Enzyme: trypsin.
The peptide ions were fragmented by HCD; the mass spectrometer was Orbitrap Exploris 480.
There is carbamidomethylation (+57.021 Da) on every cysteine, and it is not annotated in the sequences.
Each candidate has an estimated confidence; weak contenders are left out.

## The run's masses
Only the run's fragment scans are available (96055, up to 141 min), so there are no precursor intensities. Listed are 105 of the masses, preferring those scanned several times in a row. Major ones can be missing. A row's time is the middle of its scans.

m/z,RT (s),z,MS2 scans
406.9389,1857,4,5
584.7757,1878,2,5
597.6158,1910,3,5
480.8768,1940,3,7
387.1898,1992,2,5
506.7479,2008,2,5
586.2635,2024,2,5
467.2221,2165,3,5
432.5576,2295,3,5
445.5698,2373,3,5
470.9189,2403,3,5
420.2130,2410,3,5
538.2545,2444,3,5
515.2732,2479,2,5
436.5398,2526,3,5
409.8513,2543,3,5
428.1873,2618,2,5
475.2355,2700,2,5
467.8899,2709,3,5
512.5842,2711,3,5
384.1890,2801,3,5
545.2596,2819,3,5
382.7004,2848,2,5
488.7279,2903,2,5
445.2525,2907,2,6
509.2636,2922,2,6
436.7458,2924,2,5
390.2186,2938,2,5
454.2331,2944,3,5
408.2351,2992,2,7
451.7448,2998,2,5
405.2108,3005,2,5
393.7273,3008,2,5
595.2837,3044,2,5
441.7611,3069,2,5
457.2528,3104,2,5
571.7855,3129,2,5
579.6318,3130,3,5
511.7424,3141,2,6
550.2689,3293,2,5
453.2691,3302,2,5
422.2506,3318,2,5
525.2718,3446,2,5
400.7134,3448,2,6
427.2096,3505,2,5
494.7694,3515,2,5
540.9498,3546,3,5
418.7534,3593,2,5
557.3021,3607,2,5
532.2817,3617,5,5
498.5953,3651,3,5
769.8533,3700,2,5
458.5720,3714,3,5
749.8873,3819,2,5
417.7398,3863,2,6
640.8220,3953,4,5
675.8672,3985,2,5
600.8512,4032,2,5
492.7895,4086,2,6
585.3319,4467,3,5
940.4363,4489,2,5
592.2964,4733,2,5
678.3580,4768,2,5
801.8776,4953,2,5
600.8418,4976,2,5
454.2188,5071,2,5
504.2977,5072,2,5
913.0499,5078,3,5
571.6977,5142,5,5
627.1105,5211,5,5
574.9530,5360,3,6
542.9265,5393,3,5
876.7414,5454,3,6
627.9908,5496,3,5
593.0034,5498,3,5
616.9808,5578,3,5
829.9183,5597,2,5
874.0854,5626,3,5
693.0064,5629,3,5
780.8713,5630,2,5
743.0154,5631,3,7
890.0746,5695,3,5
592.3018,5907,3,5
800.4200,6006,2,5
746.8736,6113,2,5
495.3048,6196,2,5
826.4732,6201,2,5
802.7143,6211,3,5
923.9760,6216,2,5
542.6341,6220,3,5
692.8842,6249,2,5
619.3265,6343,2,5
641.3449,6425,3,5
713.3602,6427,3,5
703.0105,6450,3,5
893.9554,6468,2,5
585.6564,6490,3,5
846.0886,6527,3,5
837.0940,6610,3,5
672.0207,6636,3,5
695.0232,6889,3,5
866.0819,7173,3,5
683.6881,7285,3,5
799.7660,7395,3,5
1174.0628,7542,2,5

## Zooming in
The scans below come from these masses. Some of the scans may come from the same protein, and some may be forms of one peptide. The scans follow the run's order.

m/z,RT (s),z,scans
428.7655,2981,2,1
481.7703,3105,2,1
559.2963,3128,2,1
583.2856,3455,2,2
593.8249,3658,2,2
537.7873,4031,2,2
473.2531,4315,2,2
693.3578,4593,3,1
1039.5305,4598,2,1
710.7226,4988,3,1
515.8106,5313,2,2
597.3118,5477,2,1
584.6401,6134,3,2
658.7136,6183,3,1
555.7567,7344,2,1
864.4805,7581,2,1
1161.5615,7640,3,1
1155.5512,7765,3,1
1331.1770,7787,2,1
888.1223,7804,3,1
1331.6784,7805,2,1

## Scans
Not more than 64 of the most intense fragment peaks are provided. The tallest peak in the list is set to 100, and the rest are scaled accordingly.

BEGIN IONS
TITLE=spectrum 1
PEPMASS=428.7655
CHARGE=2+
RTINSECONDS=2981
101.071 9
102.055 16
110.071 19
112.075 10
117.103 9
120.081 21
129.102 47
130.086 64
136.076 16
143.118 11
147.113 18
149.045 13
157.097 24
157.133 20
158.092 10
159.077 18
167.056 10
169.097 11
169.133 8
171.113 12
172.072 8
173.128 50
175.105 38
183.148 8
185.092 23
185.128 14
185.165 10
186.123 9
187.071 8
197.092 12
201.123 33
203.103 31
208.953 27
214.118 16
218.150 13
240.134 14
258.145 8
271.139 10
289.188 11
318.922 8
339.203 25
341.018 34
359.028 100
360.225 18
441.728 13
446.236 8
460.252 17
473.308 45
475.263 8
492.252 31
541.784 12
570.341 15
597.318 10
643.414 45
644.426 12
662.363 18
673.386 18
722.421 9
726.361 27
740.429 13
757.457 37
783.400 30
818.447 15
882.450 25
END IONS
Proposed peptide: VNGIIAAAK (confidence 0.99)
From: Substrate-binding component of ABC transporter (pRL120078, Q1M525, Rhizobium johnstonii)
Fragment ions: y_1-H2O at 129.102, y_1-NH3 at 130.086, y_1 at 147.113, a_2 at 186.123, b_2-NH3 at 197.092, y_2-NH3 at 201.123, b_2 at 214.118, y_2 at 218.150, b_3 at 271.139, y_3 at 289.188, y_4 at 360.225, y_5 at 473.308, y_7 at 643.414, y_8-NH3 at 740.429, y_8 at 757.457

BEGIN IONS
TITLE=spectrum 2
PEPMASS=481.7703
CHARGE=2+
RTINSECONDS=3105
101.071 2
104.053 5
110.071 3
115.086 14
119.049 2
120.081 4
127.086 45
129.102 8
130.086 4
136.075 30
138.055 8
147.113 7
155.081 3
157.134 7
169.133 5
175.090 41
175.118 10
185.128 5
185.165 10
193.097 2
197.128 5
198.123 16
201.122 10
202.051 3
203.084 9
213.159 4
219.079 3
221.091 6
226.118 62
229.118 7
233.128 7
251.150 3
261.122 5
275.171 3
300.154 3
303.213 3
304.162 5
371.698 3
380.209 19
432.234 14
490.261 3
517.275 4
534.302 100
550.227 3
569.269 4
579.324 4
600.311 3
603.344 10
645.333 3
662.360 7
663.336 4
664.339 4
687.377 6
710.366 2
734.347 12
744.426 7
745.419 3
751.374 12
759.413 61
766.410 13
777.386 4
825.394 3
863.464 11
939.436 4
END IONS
Proposed peptide: VPYLQTNK (confidence 0.90)
From: Substrate-binding component of ABC transporter (pRL120078, Q1M525, Rhizobium johnstonii)
Fragment ions: Q immonium at 101.071, y_1-H2O at 129.102, y_1-NH3 at 130.086, Y immonium at 136.075, y_1 at 147.113, a_2 at 169.133, b_2 at 197.128, y_7++ at 432.234, y_4 at 490.261, y_5 at 603.344, y_6 at 766.410, y_7 at 863.464
Likely also present: YGSPTNDMFEKR, 3+, precursor 482.22. Ions: y_1 at 175.118, b_2 at 221.091, y_2 at 303.213, y_4 at 579.324, y_5 at 710.366, y_6 at 825.394, y_7 at 939.436

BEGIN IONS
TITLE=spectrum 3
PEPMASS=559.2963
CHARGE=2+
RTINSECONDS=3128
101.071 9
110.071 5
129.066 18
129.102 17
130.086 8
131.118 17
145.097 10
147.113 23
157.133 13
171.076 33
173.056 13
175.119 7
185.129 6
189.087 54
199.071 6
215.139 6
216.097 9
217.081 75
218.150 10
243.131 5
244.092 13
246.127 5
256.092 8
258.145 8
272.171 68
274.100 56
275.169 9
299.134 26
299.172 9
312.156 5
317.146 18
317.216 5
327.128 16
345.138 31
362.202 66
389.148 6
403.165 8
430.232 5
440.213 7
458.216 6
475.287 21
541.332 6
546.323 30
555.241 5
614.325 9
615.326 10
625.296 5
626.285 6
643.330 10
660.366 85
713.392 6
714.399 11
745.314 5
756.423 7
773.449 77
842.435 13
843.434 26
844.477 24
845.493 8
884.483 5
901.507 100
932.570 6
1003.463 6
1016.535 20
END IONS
Proposed peptide: TDGALNAISQK (confidence 0.99)
From: Substrate-binding component of ABC transporter (pRL120078, Q1M525, Rhizobium johnstonii)
Fragment ions: Q immonium at 101.071, GA internal at 129.066, y_1-H2O at 129.102, y_1-NH3 at 130.086, y_1 at 147.113, AL-CO internal at 157.133, DG internal at 173.056, AL internal at 185.129, a_2 at 189.087, b_2-H2O at 199.071, SQ internal at 216.097, b_2 at 217.081, DGA internal at 244.092, b_3-H2O at 256.092, y_2-NH3 at 258.145, b_3 at 274.100, y_2 at 275.169, ALN internal at 299.172, a_4 at 317.146, b_4-H2O at 327.128, b_4 at 345.138, y_3 at 362.202, b_5-H2O at 440.213, y_4 at 475.287, y_5 at 546.323, b_6-NH3 at 555.241, b_7-H2O at 625.296, y_6 at 660.366, y_7-NH3 at 756.423, y_7 at 773.449, y_9-NH3 at 884.483, y_9 at 901.507, y_10 at 1016.535
Likely also present: LCEVVQDPR, 2+, precursor 558.28. Ions: y_1 at 175.119, y_2 at 272.171, b_3 at 403.165, y_5 at 614.325, y_6 at 713.392, y_7 at 842.435

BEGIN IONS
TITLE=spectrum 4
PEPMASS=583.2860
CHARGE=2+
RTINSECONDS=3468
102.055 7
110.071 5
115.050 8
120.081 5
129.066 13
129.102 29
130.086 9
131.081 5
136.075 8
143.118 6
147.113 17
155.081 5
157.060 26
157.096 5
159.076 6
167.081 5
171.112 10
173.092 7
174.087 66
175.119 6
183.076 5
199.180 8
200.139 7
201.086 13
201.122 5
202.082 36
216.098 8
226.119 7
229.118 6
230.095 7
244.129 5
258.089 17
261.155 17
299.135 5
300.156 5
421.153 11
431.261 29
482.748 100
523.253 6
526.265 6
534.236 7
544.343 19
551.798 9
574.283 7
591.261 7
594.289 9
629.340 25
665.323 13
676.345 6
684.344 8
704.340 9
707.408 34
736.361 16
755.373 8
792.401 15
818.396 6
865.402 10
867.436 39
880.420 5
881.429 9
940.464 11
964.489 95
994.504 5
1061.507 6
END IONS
Proposed peptide: NSPCYIGLNK (confidence 0.99)
From: Substrate-binding component of ABC transporter (pRL120078, Q1M525, Rhizobium johnstonii)
Fragment ions: y_1-H2O at 129.102, y_1-NH3 at 130.086, Y immonium at 136.075, IG-CO internal at 143.118, y_1 at 147.113, IG internal at 171.112, a_2 at 174.087, b_2 at 202.082, PC-CO internal at 230.095, y_2-NH3 at 244.129, PC internal at 258.089, y_2 at 261.155, b_3 at 299.135, PCY internal at 421.153, y_4 at 431.261, y_8++ at 482.748, y_9++ at 526.265, PCYI internal at 534.236, y_5 at 544.343, prec-H2O++ at 574.283, PCYIG internal at 591.261, PCYIGL internal at 704.340, y_6 at 707.408, y_7 at 867.436, y_8 at 964.489

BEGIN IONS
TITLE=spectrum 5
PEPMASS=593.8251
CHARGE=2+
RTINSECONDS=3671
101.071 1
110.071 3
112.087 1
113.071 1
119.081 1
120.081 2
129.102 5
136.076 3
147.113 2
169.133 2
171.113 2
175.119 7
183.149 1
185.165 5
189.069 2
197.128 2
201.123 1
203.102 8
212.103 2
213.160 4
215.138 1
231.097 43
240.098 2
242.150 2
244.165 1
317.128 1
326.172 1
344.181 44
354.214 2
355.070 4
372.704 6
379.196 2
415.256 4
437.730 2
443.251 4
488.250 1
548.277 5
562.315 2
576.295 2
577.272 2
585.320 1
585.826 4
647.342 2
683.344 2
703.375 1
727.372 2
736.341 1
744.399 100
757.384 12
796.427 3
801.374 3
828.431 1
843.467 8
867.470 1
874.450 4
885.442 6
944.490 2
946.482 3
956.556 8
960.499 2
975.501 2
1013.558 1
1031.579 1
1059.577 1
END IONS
Proposed peptide: TELVPVTSANR (confidence 0.99)
From: Substrate-binding component of ABC transporter (pRL120078, Q1M525, Rhizobium johnstonii)
Fragment ions: R-NH3 immonium at 112.087, VP-CO internal at 169.133, y_1 at 175.119, LV-CO internal at 185.165, VP internal at 197.128, VT internal at 201.123, a_2 at 203.102, LV internal at 213.160, b_2 at 231.097, b_3-H2O at 326.172, b_3 at 344.181, y_7++ at 372.704, a_4 at 415.256, b_4 at 443.251, y_5 at 548.277, y_6 at 647.342, y_7-NH3 at 727.372, y_7 at 744.399, y_8 at 843.467, y_9 at 956.556
Likely also present: SNEKDINLALDAAHAAK, 3+, precursor 594.31. Ions: y_1 at 147.113, y_7 at 683.344, y_8 at 796.427, b_7 at 801.374, y_9 at 867.470

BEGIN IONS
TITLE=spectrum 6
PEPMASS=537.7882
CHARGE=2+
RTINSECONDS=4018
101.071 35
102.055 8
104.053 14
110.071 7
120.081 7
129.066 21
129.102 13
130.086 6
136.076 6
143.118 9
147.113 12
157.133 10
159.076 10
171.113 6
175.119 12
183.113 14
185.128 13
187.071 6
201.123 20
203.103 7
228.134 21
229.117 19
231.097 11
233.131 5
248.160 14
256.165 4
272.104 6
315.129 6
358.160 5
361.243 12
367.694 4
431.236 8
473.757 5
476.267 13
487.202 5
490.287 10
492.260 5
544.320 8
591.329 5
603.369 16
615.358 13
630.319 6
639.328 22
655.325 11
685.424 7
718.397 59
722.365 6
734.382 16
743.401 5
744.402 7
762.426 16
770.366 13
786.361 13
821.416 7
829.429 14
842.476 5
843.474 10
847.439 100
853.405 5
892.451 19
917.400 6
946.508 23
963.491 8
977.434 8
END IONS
Proposed peptide: GAVEDLELTK (confidence 0.99)
From: Substrate-binding component of ABC transporter (pRL120078, Q1M525, Rhizobium johnstonii)
Fragment ions: a_2 at 101.071, E immonium at 102.055, b_2 at 129.066, y_1-H2O at 129.102, y_1-NH3 at 130.086, AV-CO internal at 143.118, y_1 at 147.113, AV internal at 171.113, VE-CO internal at 201.123, b_3 at 228.134, VE internal at 229.117, y_2 at 248.160, EDL internal at 358.160, y_3 at 361.243, y_8++ at 473.757, EDLE internal at 487.202, y_4 at 490.287, y_5 at 603.369, y_6 at 718.397, y_7-H2O at 829.429, y_7 at 847.439, y_8 at 946.508
Likely also present: DAQFALAANR, 2+, precursor 538.78. Ions: y_1 at 175.119, b_2 at 187.071, b_3 at 315.129, y_4 at 431.236, y_5 at 544.320, y_6 at 615.358, y_7 at 762.426

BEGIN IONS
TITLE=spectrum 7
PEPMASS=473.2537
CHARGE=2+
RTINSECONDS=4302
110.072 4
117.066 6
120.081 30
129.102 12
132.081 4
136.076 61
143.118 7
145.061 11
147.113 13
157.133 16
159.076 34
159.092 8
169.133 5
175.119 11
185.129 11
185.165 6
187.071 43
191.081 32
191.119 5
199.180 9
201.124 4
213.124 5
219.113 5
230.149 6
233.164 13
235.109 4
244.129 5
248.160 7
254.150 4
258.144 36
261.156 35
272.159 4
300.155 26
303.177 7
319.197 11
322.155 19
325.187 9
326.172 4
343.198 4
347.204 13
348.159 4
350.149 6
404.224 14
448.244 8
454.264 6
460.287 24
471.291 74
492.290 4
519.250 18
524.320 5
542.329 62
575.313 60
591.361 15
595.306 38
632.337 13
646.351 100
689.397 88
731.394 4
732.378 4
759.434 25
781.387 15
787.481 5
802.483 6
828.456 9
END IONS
Proposed peptide: DALADITAR (confidence 0.99)
From: Substrate-binding component of ABC transporter (pRL120078, Q1M525, Rhizobium johnstonii)
Fragment ions: a_2 at 159.076, y_1 at 175.119, b_2 at 187.071, a_3 at 272.159, b_3 at 300.155, y_3 at 347.204, y_4 at 460.287, y_5 at 575.313, y_6 at 646.351, y_7 at 759.434

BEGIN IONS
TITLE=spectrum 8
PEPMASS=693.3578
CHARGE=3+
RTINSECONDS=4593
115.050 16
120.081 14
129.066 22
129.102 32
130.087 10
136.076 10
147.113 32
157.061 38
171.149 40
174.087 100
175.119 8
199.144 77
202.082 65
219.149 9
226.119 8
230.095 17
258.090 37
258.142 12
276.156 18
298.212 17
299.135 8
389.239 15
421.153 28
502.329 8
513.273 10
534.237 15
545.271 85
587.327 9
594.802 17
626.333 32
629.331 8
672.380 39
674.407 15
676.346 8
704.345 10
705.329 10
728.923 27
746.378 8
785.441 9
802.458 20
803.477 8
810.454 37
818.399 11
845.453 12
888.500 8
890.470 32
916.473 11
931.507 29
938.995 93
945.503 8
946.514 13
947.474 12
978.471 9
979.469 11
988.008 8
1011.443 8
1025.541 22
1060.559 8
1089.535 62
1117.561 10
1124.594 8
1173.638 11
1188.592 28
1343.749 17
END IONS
Relative to scan 4, this peptide measures about 912.49 Da heavier. Shared peaks include scan 4's b_2, b_3 and y_1. Shifted by that mass, divided by the ion's charge: that scan's y_2 to 1173.638 (y_10 here), y_4 to 1343.749 (y_12 here), y_8++ to 938.995 (y_16++ here).
Proposed peptide: NSPCYIGLNKEQTALLEK (confidence 0.99)
From: Substrate-binding component of ABC transporter (pRL120078, Q1M525, Rhizobium johnstonii)
Fragment ions: y_1-H2O at 129.102, y_1-NH3 at 130.087, Y immonium at 136.076, y_1 at 147.113, a_2 at 174.087, b_2 at 202.082, PC-CO internal at 230.095, PC internal at 258.090, y_2-H2O at 258.142, y_2 at 276.156, ALL internal at 298.212, b_3 at 299.135, y_3 at 389.239, PCY internal at 421.153, y_4 at 502.329, PCYI internal at 534.237, y_10++ at 587.327, y_16+++ at 626.333, y_12++ at 672.380, y_6 at 674.407, PCYIGL internal at 704.345, y_13++ at 728.923, y_7-NH3 at 785.441, y_7 at 802.458, y_14++ at 810.454, y_15++ at 890.470, y_8 at 931.507, y_16++ at 938.995, y_10 at 1173.638, y_12 at 1343.749

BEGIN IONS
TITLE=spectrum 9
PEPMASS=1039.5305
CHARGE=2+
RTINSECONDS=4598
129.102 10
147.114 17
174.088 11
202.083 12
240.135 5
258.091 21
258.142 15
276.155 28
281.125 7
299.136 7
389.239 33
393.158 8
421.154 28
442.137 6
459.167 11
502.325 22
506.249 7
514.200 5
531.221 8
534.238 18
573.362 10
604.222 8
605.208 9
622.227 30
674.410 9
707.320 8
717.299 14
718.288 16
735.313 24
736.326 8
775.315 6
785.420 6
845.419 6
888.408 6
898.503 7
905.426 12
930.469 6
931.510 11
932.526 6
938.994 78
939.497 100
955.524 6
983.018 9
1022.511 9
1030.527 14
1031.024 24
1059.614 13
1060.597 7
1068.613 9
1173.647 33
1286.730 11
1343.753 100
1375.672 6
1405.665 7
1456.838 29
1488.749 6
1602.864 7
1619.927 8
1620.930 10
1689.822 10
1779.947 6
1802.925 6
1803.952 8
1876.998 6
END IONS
The same neutral mass as scan 8, in a different charge state and at about the same time. Recurring here: that scan's y_2, y_3, y_4, y_6, y_8, y_10, y_12 and y_16++.
Proposed peptide: NSPCYIGLNKEQTALLEK (confidence 0.99)
From: Substrate-binding component of ABC transporter (pRL120078, Q1M525, Rhizobium johnstonii)
Fragment ions: y_1-H2O at 129.102, y_1 at 147.114, a_2 at 174.088, b_2 at 202.083, PC internal at 258.091, y_2-H2O at 258.142, y_2 at 276.155, b_3-H2O at 281.125, b_3 at 299.136, y_3 at 389.239, PCY internal at 421.154, b_4-NH3 at 442.137, b_4 at 459.167, y_4 at 502.325, PCYI internal at 534.238, y_5 at 573.362, b_5-H2O at 604.222, b_5-NH3 at 605.208, b_5 at 622.227, y_6 at 674.410, a_6 at 707.320, b_6-H2O at 717.299, b_6-NH3 at 718.288, b_6 at 735.313, b_7-NH3 at 775.315, b_15++ at 845.419, b_8-NH3 at 888.408, b_8 at 905.426, y_16-NH3++ at 930.469, y_8 at 931.510, y_16++ at 938.994, y_16++ 13C at 939.497, prec-H2O++ at 1030.527, prec-NH3++ at 1031.024, y_9 at 1059.614, y_10 at 1173.647, y_11 at 1286.730, y_12 at 1343.753, y_13 at 1456.838, y_14-NH3 at 1602.864, y_14 at 1619.927, y_14 13C at 1620.930, b_15 at 1689.822, y_15 at 1779.947, b_16 at 1802.925, y_16 at 1876.998

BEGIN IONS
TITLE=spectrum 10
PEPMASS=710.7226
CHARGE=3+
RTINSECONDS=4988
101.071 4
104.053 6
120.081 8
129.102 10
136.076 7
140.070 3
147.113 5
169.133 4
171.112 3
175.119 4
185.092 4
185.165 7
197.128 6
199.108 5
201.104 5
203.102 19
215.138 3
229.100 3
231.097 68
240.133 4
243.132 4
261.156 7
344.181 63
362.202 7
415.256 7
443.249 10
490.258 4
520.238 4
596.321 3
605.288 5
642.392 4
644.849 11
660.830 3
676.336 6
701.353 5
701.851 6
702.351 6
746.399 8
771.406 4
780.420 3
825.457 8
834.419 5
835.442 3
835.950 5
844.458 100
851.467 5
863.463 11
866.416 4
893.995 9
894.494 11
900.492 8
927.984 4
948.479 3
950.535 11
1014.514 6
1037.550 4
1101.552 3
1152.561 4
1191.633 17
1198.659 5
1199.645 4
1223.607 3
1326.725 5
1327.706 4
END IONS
Compared with scan 5, this peptide measures about 943.51 Da heavier. Recurring here: that scan's b_2, b_3 and b_4. Moved by the same mass, divided by the ion's charge: scan 5's y_7++ to 844.458 (y_15++ here).
Proposed peptide: TELVPVTSANRVPYLQTNK (confidence 0.99)
From: Substrate-binding component of ABC transporter (pRL120078, Q1M525, Rhizobium johnstonii)
Fragment ions: Q immonium at 101.071, y_1-H2O at 129.102, Y immonium at 136.076, y_1 at 147.113, VP-CO internal at 169.133, VP internal at 197.128, a_2 at 203.102, EL-CO internal at 215.138, b_2 at 231.097, EL internal at 243.132, y_2 at 261.156, b_3 at 344.181, y_3 at 362.202, a_4 at 415.256, b_4 at 443.249, y_4 at 490.258, y_13++ at 746.399, y_15-NH3++ at 835.950, y_15++ at 844.458, y_7 at 863.463, y_16++ at 893.995, y_16++ 13C at 894.494, y_17++ at 950.535
Likely also present: TPADWAYNVGVTK, 2+, precursor 711.36. Ions: b_2 at 199.108, y_7 at 780.420, y_8 at 851.467, y_10 at 1152.561, y_11 at 1223.607

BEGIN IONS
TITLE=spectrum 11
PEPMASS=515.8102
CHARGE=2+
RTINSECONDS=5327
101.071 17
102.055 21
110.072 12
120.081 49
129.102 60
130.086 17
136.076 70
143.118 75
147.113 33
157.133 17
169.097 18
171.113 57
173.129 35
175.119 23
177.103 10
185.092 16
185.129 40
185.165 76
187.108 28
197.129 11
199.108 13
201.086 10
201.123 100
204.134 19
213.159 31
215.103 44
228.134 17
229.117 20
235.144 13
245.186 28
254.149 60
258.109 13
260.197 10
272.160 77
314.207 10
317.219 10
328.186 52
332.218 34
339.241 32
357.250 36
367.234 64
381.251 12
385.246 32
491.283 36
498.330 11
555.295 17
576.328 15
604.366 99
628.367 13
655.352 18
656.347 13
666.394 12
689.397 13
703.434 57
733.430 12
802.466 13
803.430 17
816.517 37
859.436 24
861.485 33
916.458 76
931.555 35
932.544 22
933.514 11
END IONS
Proposed peptide: VDLVISSLGK (confidence 0.99)
From: Substrate-binding component of ABC transporter (pRL120078, Q1M525, Rhizobium johnstonii)
Fragment ions: y_1-H2O at 129.102, y_1-NH3 at 130.086, y_1 at 147.113, a_2 at 187.108, y_2 at 204.134, b_2 at 215.103, y_3 at 317.219, b_3 at 328.186, y_5 at 491.283, y_6 at 604.366, y_7 at 703.434, y_8 at 816.517, y_9 at 931.555

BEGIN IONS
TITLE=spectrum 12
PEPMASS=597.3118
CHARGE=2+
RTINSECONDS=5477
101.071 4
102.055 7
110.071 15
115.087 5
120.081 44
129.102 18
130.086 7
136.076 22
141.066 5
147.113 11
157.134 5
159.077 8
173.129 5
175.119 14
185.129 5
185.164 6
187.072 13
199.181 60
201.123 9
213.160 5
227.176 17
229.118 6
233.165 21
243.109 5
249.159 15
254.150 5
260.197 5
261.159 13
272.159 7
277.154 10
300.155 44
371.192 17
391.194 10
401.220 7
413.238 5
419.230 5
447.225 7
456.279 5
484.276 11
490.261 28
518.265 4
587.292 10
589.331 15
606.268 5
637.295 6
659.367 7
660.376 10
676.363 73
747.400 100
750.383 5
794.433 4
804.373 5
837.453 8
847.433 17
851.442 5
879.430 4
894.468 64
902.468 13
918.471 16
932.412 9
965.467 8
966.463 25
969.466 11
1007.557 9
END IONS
Proposed peptide: ADLFASVVSER (confidence 0.99)
From: TetR family transcriptional regulator (pRL90058, Q1M8L5, Rhizobium johnstonii)
Fragment ions: E immonium at 102.055, F immonium at 120.081, a_2 at 159.077, y_1 at 175.119, b_2 at 187.072, DL-CO internal at 201.123, DL internal at 229.118, LF-CO internal at 233.165, LF internal at 261.159, a_3 at 272.159, b_3 at 300.155, y_3 at 391.194, a_4 at 419.230, b_4 at 447.225, y_4 at 490.261, b_5 at 518.265, y_5 at 589.331, y_6 at 676.363, y_7 at 747.400, y_8 at 894.468, y_9 at 1007.557

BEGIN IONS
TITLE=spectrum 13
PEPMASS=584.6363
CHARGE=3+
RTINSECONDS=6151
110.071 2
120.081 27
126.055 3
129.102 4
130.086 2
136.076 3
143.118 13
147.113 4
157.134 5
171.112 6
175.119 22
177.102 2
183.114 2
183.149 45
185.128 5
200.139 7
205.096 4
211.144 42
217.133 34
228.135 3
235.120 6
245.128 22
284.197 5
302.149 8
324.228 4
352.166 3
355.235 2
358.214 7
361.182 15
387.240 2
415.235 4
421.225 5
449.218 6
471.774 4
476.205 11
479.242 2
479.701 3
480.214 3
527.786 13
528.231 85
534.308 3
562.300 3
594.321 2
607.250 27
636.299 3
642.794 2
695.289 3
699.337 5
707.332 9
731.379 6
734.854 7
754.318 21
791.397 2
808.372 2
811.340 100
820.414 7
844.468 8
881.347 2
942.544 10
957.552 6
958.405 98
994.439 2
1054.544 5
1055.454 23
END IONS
Proposed peptide: GLIALDDPHLACGMLR (confidence 0.90)
From: TetR family transcriptional regulator (pRL90058, Q1M8L5, Rhizobium johnstonii)
Fragment ions: H immonium at 110.071, a_2 at 143.118, b_2 at 171.112, y_1 at 175.119, b_3 at 284.197, b_4 at 355.235, y_8++ at 479.242, y_5 at 636.299, y_11++ at 642.794, y_12++ at 699.337, y_6 at 707.332, y_13++ at 734.854, y_14++ at 791.397, y_7 at 820.414
Likely also present: LPFGFMDADR, 2+, precursor 584.77. Ions: b_2 at 211.144, b_3 at 358.214, y_3 at 361.182, b_4 at 415.235, b_5 at 562.300, y_5 at 607.250, y_6 at 754.318, b_7 at 808.372, y_7 at 811.340, y_8 at 958.405, b_9 at 994.439, y_9 at 1055.454

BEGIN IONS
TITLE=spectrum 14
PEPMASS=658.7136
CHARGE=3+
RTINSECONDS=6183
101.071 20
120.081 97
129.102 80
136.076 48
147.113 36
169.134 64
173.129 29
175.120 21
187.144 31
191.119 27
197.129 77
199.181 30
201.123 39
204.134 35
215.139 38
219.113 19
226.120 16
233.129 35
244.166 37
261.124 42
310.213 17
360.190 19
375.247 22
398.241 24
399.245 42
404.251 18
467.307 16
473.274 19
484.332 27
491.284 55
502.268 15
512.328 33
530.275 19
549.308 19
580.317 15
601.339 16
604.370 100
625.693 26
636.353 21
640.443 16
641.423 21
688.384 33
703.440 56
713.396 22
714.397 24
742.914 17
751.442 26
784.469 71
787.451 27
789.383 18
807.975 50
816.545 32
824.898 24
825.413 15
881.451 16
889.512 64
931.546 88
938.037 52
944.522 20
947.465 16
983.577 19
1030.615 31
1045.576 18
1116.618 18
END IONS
Compared with scan 11, the neutral mass is about 943.51 Da heavier. Recurring here: scan 11's y_1, y_2, y_5, y_6, y_7 and y_9.
Proposed peptide: VPYLQTNKVDLVISSLGK (confidence 0.99)
From: Substrate-binding component of ABC transporter (pRL120078, Q1M525, Rhizobium johnstonii)
Fragment ions: Q immonium at 101.071, y_1-H2O at 129.102, Y immonium at 136.076, y_1 at 147.113, a_2 at 169.134, IS-CO internal at 173.129, b_2 at 197.129, IS internal at 201.123, y_2 at 204.134, PY-CO internal at 233.129, PY internal at 261.124, b_3 at 360.190, y_4 at 404.251, b_4 at 473.274, y_5 at 491.284, PYLQ internal at 502.268, b_5 at 601.339, y_6 at 604.370, y_17+++ at 625.693, b_11++ at 636.353, y_7 at 703.440, y_14-NH3++ at 742.914, y_14++ at 751.442, y_15++ at 807.975, y_16++ at 889.512, y_9 at 931.546, y_17++ at 938.037, b_8 at 944.522, y_10 at 1030.615

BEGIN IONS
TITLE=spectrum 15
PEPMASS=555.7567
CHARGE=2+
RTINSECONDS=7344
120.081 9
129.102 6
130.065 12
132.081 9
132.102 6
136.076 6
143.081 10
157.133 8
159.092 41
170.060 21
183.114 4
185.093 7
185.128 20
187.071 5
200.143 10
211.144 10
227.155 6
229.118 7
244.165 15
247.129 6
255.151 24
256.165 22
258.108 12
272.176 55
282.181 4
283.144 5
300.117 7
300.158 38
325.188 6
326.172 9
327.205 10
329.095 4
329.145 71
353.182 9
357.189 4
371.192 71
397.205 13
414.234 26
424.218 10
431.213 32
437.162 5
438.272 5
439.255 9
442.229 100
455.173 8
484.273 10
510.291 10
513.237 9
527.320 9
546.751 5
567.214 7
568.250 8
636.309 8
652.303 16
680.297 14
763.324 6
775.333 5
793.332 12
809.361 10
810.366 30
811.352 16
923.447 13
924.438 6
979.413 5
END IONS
Proposed peptide: WLGADLPSDL with an aluminium ion in place of three protons (+23.958 Da) (unlocalised) (confidence 0.75) or another sequence or form (confidence 0.25)
From: Substrate-binding component of ABC transporter (pRL120078, Q1M525, Rhizobium johnstonii), if the peptide is right
Fragment ions: y_1 at 132.102, W immonium at 159.092, y_2-H2O at 229.118, y_2 at 247.129, a_2 at 272.176, PSD internal at 300.117, b_3 at 357.189, y_4 at 431.213, D(al)LPS internal at 437.162, prec-H2O++ at 546.751, b_5 at 567.214, a_6 at 652.303, b_6 at 680.297, y_8-H2O at 793.332, b_9 at 979.413

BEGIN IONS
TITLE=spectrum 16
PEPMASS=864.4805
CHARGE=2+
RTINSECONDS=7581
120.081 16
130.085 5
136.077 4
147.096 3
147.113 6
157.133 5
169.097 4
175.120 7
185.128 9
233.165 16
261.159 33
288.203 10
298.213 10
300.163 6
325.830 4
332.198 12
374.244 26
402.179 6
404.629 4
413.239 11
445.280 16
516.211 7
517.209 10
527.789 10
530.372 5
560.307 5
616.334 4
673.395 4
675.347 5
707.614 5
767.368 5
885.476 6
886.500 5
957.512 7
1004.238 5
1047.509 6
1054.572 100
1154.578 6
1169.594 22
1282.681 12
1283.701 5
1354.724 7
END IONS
Proposed peptide: FLLALDPPMLAAADLR as its M+1 isotope (confidence 0.50) or FLIALDPPMLAAADLR as its M+1 isotope (confidence 0.50)
From: TetR family transcriptional regulator (pRL90058, Q1M8L5, Rhizobium johnstonii)
Fragment ions (best match): F immonium at 120.081, LA-CO internal at 157.133, y_1 at 175.120, LA internal at 185.128, a_2 at 233.165, b_2 at 261.159, y_2 at 288.203, LLA internal at 298.213, b_3 at 374.244, LALD internal at 413.239, b_4 at 445.280, y_10++ at 527.789, y_6 at 616.334, b_6 at 673.395, y_9 at 957.512, y_10 at 1054.572, y_11 at 1169.594, y_12 at 1282.681

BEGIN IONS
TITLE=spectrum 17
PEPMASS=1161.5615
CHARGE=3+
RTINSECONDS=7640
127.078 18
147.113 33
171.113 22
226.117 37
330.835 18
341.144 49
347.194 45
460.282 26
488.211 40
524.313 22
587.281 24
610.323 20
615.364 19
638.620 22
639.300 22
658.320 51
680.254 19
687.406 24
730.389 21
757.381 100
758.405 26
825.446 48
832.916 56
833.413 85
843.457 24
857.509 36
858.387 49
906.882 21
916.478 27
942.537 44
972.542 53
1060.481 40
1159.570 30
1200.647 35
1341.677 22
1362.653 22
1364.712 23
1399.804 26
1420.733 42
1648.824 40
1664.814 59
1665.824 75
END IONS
Proposed peptide: VAVPQDFPPFGSVGTDMAPM(ox)GYDIDVANLIAEK as its M+2 isotope (confidence 0.80) or VAVPQDFPPFGSVGTDM(ox)APMGYDIDVANLIAEK as its M+2 isotope (confidence 0.05)
From: Substrate-binding component of ABC transporter (pRL120078, Q1M525, Rhizobium johnstonii)
Fragment ions (best match): y_1 at 147.113, b_2 at 171.113, PQD internal at 341.144, y_3 at 347.194, y_4 at 460.282, b_6 at 610.323, y_6 at 687.406, b_7 at 757.381, y_15++ at 832.916, y_15++ 13C at 833.413, y_8 at 857.509, y_9 at 972.542, y_11 at 1200.647, b_13 at 1341.677, y_26++ at 1362.653, y_13 at 1420.733, y_15 at 1664.814, y_15 13C at 1665.824

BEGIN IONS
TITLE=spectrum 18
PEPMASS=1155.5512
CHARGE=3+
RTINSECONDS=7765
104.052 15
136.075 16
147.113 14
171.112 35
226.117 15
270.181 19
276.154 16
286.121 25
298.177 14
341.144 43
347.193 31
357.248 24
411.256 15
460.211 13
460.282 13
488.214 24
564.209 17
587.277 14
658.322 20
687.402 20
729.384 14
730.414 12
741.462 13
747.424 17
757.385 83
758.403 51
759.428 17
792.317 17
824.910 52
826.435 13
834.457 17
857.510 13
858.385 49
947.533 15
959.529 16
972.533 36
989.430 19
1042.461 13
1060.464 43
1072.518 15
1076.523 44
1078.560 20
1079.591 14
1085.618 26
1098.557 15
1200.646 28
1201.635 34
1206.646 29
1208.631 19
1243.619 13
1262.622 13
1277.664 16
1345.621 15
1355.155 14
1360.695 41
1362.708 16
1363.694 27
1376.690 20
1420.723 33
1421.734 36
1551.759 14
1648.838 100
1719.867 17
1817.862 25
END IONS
Proposed peptide: VAVPQDFPPFGSVGTDMAPMGYDIDVANLIAEK (confidence 0.90)
From: Substrate-binding component of ABC transporter (pRL120078, Q1M525, Rhizobium johnstonii)
Fragment ions: M immonium at 104.052, Y immonium at 136.075, y_1 at 147.113, b_2 at 171.112, PQ internal at 226.117, b_3 at 270.181, y_2 at 276.154, PMG internal at 286.121, PQD internal at 341.144, y_3 at 347.193, y_4 at 460.282, PQDF internal at 488.214, PMGYD internal at 564.209, y_6 at 687.402, b_7 at 757.385, y_15++ at 824.910, y_8 at 857.510, y_9 at 972.533, y_10 at 1085.618, b_10 at 1098.557, y_11 at 1200.646, y_12 at 1363.694, y_13 at 1420.723, y_13 13C at 1421.734, y_14 at 1551.759, y_15 at 1648.838, y_16 at 1719.867

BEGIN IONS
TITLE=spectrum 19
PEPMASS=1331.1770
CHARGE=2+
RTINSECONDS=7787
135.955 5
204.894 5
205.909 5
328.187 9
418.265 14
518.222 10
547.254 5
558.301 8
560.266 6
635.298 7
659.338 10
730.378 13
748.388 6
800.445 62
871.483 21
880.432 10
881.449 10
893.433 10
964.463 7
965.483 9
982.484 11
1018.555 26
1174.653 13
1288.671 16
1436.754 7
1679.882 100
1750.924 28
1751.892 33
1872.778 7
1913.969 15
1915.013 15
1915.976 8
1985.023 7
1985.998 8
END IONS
Proposed peptide: VIDFTTAYAPFFNGVFAPADVSIAK (confidence 0.90)
From: Substrate-binding component of ABC transporter (pRL120078, Q1M525, Rhizobium johnstonii)
Fragment ions: b_3 at 328.187, y_4 at 418.265, b_5-H2O at 558.301, b_6-H2O at 659.338, b_7-H2O at 730.378, b_7 at 748.388, y_8 at 800.445, y_9 at 871.483, b_8-H2O at 893.433, b_9-H2O at 964.463, b_9 at 982.484, y_10 at 1018.555, y_12 at 1174.653, y_13 at 1288.671, y_16 at 1679.882, y_17 at 1750.924, y_18 at 1913.969, y_19 at 1985.023

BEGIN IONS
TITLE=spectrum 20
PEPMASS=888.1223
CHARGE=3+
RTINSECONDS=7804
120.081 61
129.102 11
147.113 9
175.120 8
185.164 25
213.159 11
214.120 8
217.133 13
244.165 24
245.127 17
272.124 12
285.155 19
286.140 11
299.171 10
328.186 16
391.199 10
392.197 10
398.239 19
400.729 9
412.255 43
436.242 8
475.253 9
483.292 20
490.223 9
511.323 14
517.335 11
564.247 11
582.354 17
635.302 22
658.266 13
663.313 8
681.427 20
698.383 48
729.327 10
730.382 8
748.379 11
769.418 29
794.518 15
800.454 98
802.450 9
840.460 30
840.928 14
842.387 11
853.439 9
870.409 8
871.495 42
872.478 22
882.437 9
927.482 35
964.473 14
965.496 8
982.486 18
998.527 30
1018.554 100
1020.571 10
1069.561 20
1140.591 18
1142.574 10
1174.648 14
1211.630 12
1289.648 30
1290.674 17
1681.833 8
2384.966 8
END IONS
Against scan 19, the neutral mass is about 1.01 Da heavier. Recurring here: scan 19's b_3, b_7, b_9, y_8, y_9, y_10 and y_12.
Proposed peptide: VIDFTTAYAPFFN(deam)GVFAPADVSIAK (confidence 0.85) or another sequence or form (confidence 0.15)
From: Substrate-binding component of ABC transporter (pRL120078, Q1M525, Rhizobium johnstonii)
Fragment ions: F immonium at 120.081, y_1-H2O at 129.102, y_1 at 147.113, a_2 at 185.164, b_2 at 213.159, PF-CO internal at 217.133, PF internal at 245.127, N(deam)GV internal at 272.124, ADV internal at 286.140, b_3 at 328.186, PFF internal at 392.197, y_8++ at 400.729, y_9++ at 436.242, b_4 at 475.253, y_5 at 517.335, PFFN(deam)G internal at 564.247, PFFN(deam)GV internal at 663.313, b_7-H2O at 730.382, b_7 at 748.379, y_8 at 800.454, y_16++ at 840.928, y_9 at 871.495, prec-NH3+++ at 882.437, b_9-H2O at 964.473, b_9 at 982.486, y_10 at 1018.554, y_12 at 1174.648

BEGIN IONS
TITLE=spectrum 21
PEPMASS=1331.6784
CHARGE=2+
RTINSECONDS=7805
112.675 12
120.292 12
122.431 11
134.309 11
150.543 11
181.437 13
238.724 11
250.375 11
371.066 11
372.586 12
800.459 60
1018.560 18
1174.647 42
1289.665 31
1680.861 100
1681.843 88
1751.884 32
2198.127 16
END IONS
The same neutral mass as scan 20, at another charge and at about the same time. Shared peaks include that scan's y_8, y_10 and y_12.
Proposed peptide: VIDFTTAYAPFFN(deam)GVFAPADVSIAK (confidence 0.90)
From: Substrate-binding component of ABC transporter (pRL120078, Q1M525, Rhizobium johnstonii)
Fragment ions: y_8 at 800.459, y_10 at 1018.560, y_12 at 1174.647, y_13 at 1289.665, y_16 at 1680.861, y_17 at 1751.884

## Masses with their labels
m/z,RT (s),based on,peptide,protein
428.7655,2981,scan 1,VNGIIAAAK,Substrate-binding component of ABC transporter (Q1M525)
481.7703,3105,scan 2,VPYLQTNK,Substrate-binding component of ABC transporter (Q1M525)
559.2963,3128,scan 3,TDGALNAISQK,Substrate-binding component of ABC transporter (Q1M525)
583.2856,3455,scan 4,NSPCYIGLNK,Substrate-binding component of ABC transporter (Q1M525)
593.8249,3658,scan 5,TELVPVTSANR,Substrate-binding component of ABC transporter (Q1M525)
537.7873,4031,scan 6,GAVEDLELTK,Substrate-binding component of ABC transporter (Q1M525)
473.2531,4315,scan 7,DALADITAR,Substrate-binding component of ABC transporter (Q1M525)
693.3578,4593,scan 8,NSPCYIGLNKEQTALLEK,Substrate-binding component of ABC transporter (Q1M525)
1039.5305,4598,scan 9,NSPCYIGLNKEQTALLEK,Substrate-binding component of ABC transporter (Q1M525)
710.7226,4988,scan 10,TELVPVTSANRVPYLQTNK,Substrate-binding component of ABC transporter (Q1M525)
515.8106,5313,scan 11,VDLVISSLGK,Substrate-binding component of ABC transporter (Q1M525)
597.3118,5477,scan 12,ADLFASVVSER,TetR family transcriptional regulator (Q1M8L5)
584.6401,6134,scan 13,GLIALDDPHLACGMLR,TetR family transcriptional regulator (Q1M8L5)
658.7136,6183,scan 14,VPYLQTNKVDLVISSLGK,Substrate-binding component of ABC transporter (Q1M525)
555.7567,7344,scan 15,"WLGADLPSDL plus an aluminium ion in place of three protons (+23.958 Da), site not determined (uncertain)","Substrate-binding component of ABC transporter (Q1M525), if the peptide is right"
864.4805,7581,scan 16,FLLALDPPMLAAADLR as its M+1 isotope (I or L uncertain),TetR family transcriptional regulator (Q1M8L5)
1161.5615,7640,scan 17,VAVPQDFPPFGSVGTDMAPM(ox)GYDIDVANLIAEK as its M+2 isotope (site uncertain),Substrate-binding component of ABC transporter (Q1M525)
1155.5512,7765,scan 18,VAVPQDFPPFGSVGTDMAPMGYDIDVANLIAEK,Substrate-binding component of ABC transporter (Q1M525)
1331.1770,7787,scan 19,VIDFTTAYAPFFNGVFAPADVSIAK,Substrate-binding component of ABC transporter (Q1M525)
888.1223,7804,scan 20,VIDFTTAYAPFFN(deam)GVFAPADVSIAK,Substrate-binding component of ABC transporter (Q1M525)
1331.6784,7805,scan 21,VIDFTTAYAPFFN(deam)GVFAPADVSIAK,Substrate-binding component of ABC transporter (Q1M525)

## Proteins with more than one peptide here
- Scans 1, 2, 3, 4, 5, 6, 7, 8, 9, 10, 11, 14, 17, 18, 19, 20 and 21: 13 peptides of Substrate-binding component of ABC transporter (pRL120078, Q1M525, Rhizobium johnstonii). These scans cover residues 26-34, 39-71, 76-104, 111-135, 149-158 and 214-251 of its 261 residues. Scan 15 may belong here too.
- Scans 12, 13 and 16: 3 peptides of TetR family transcriptional regulator (pRL90058, Q1M8L5, Rhizobium johnstonii). These scans cover residues 67-77, 81-96 and 159-174 of its 215 residues.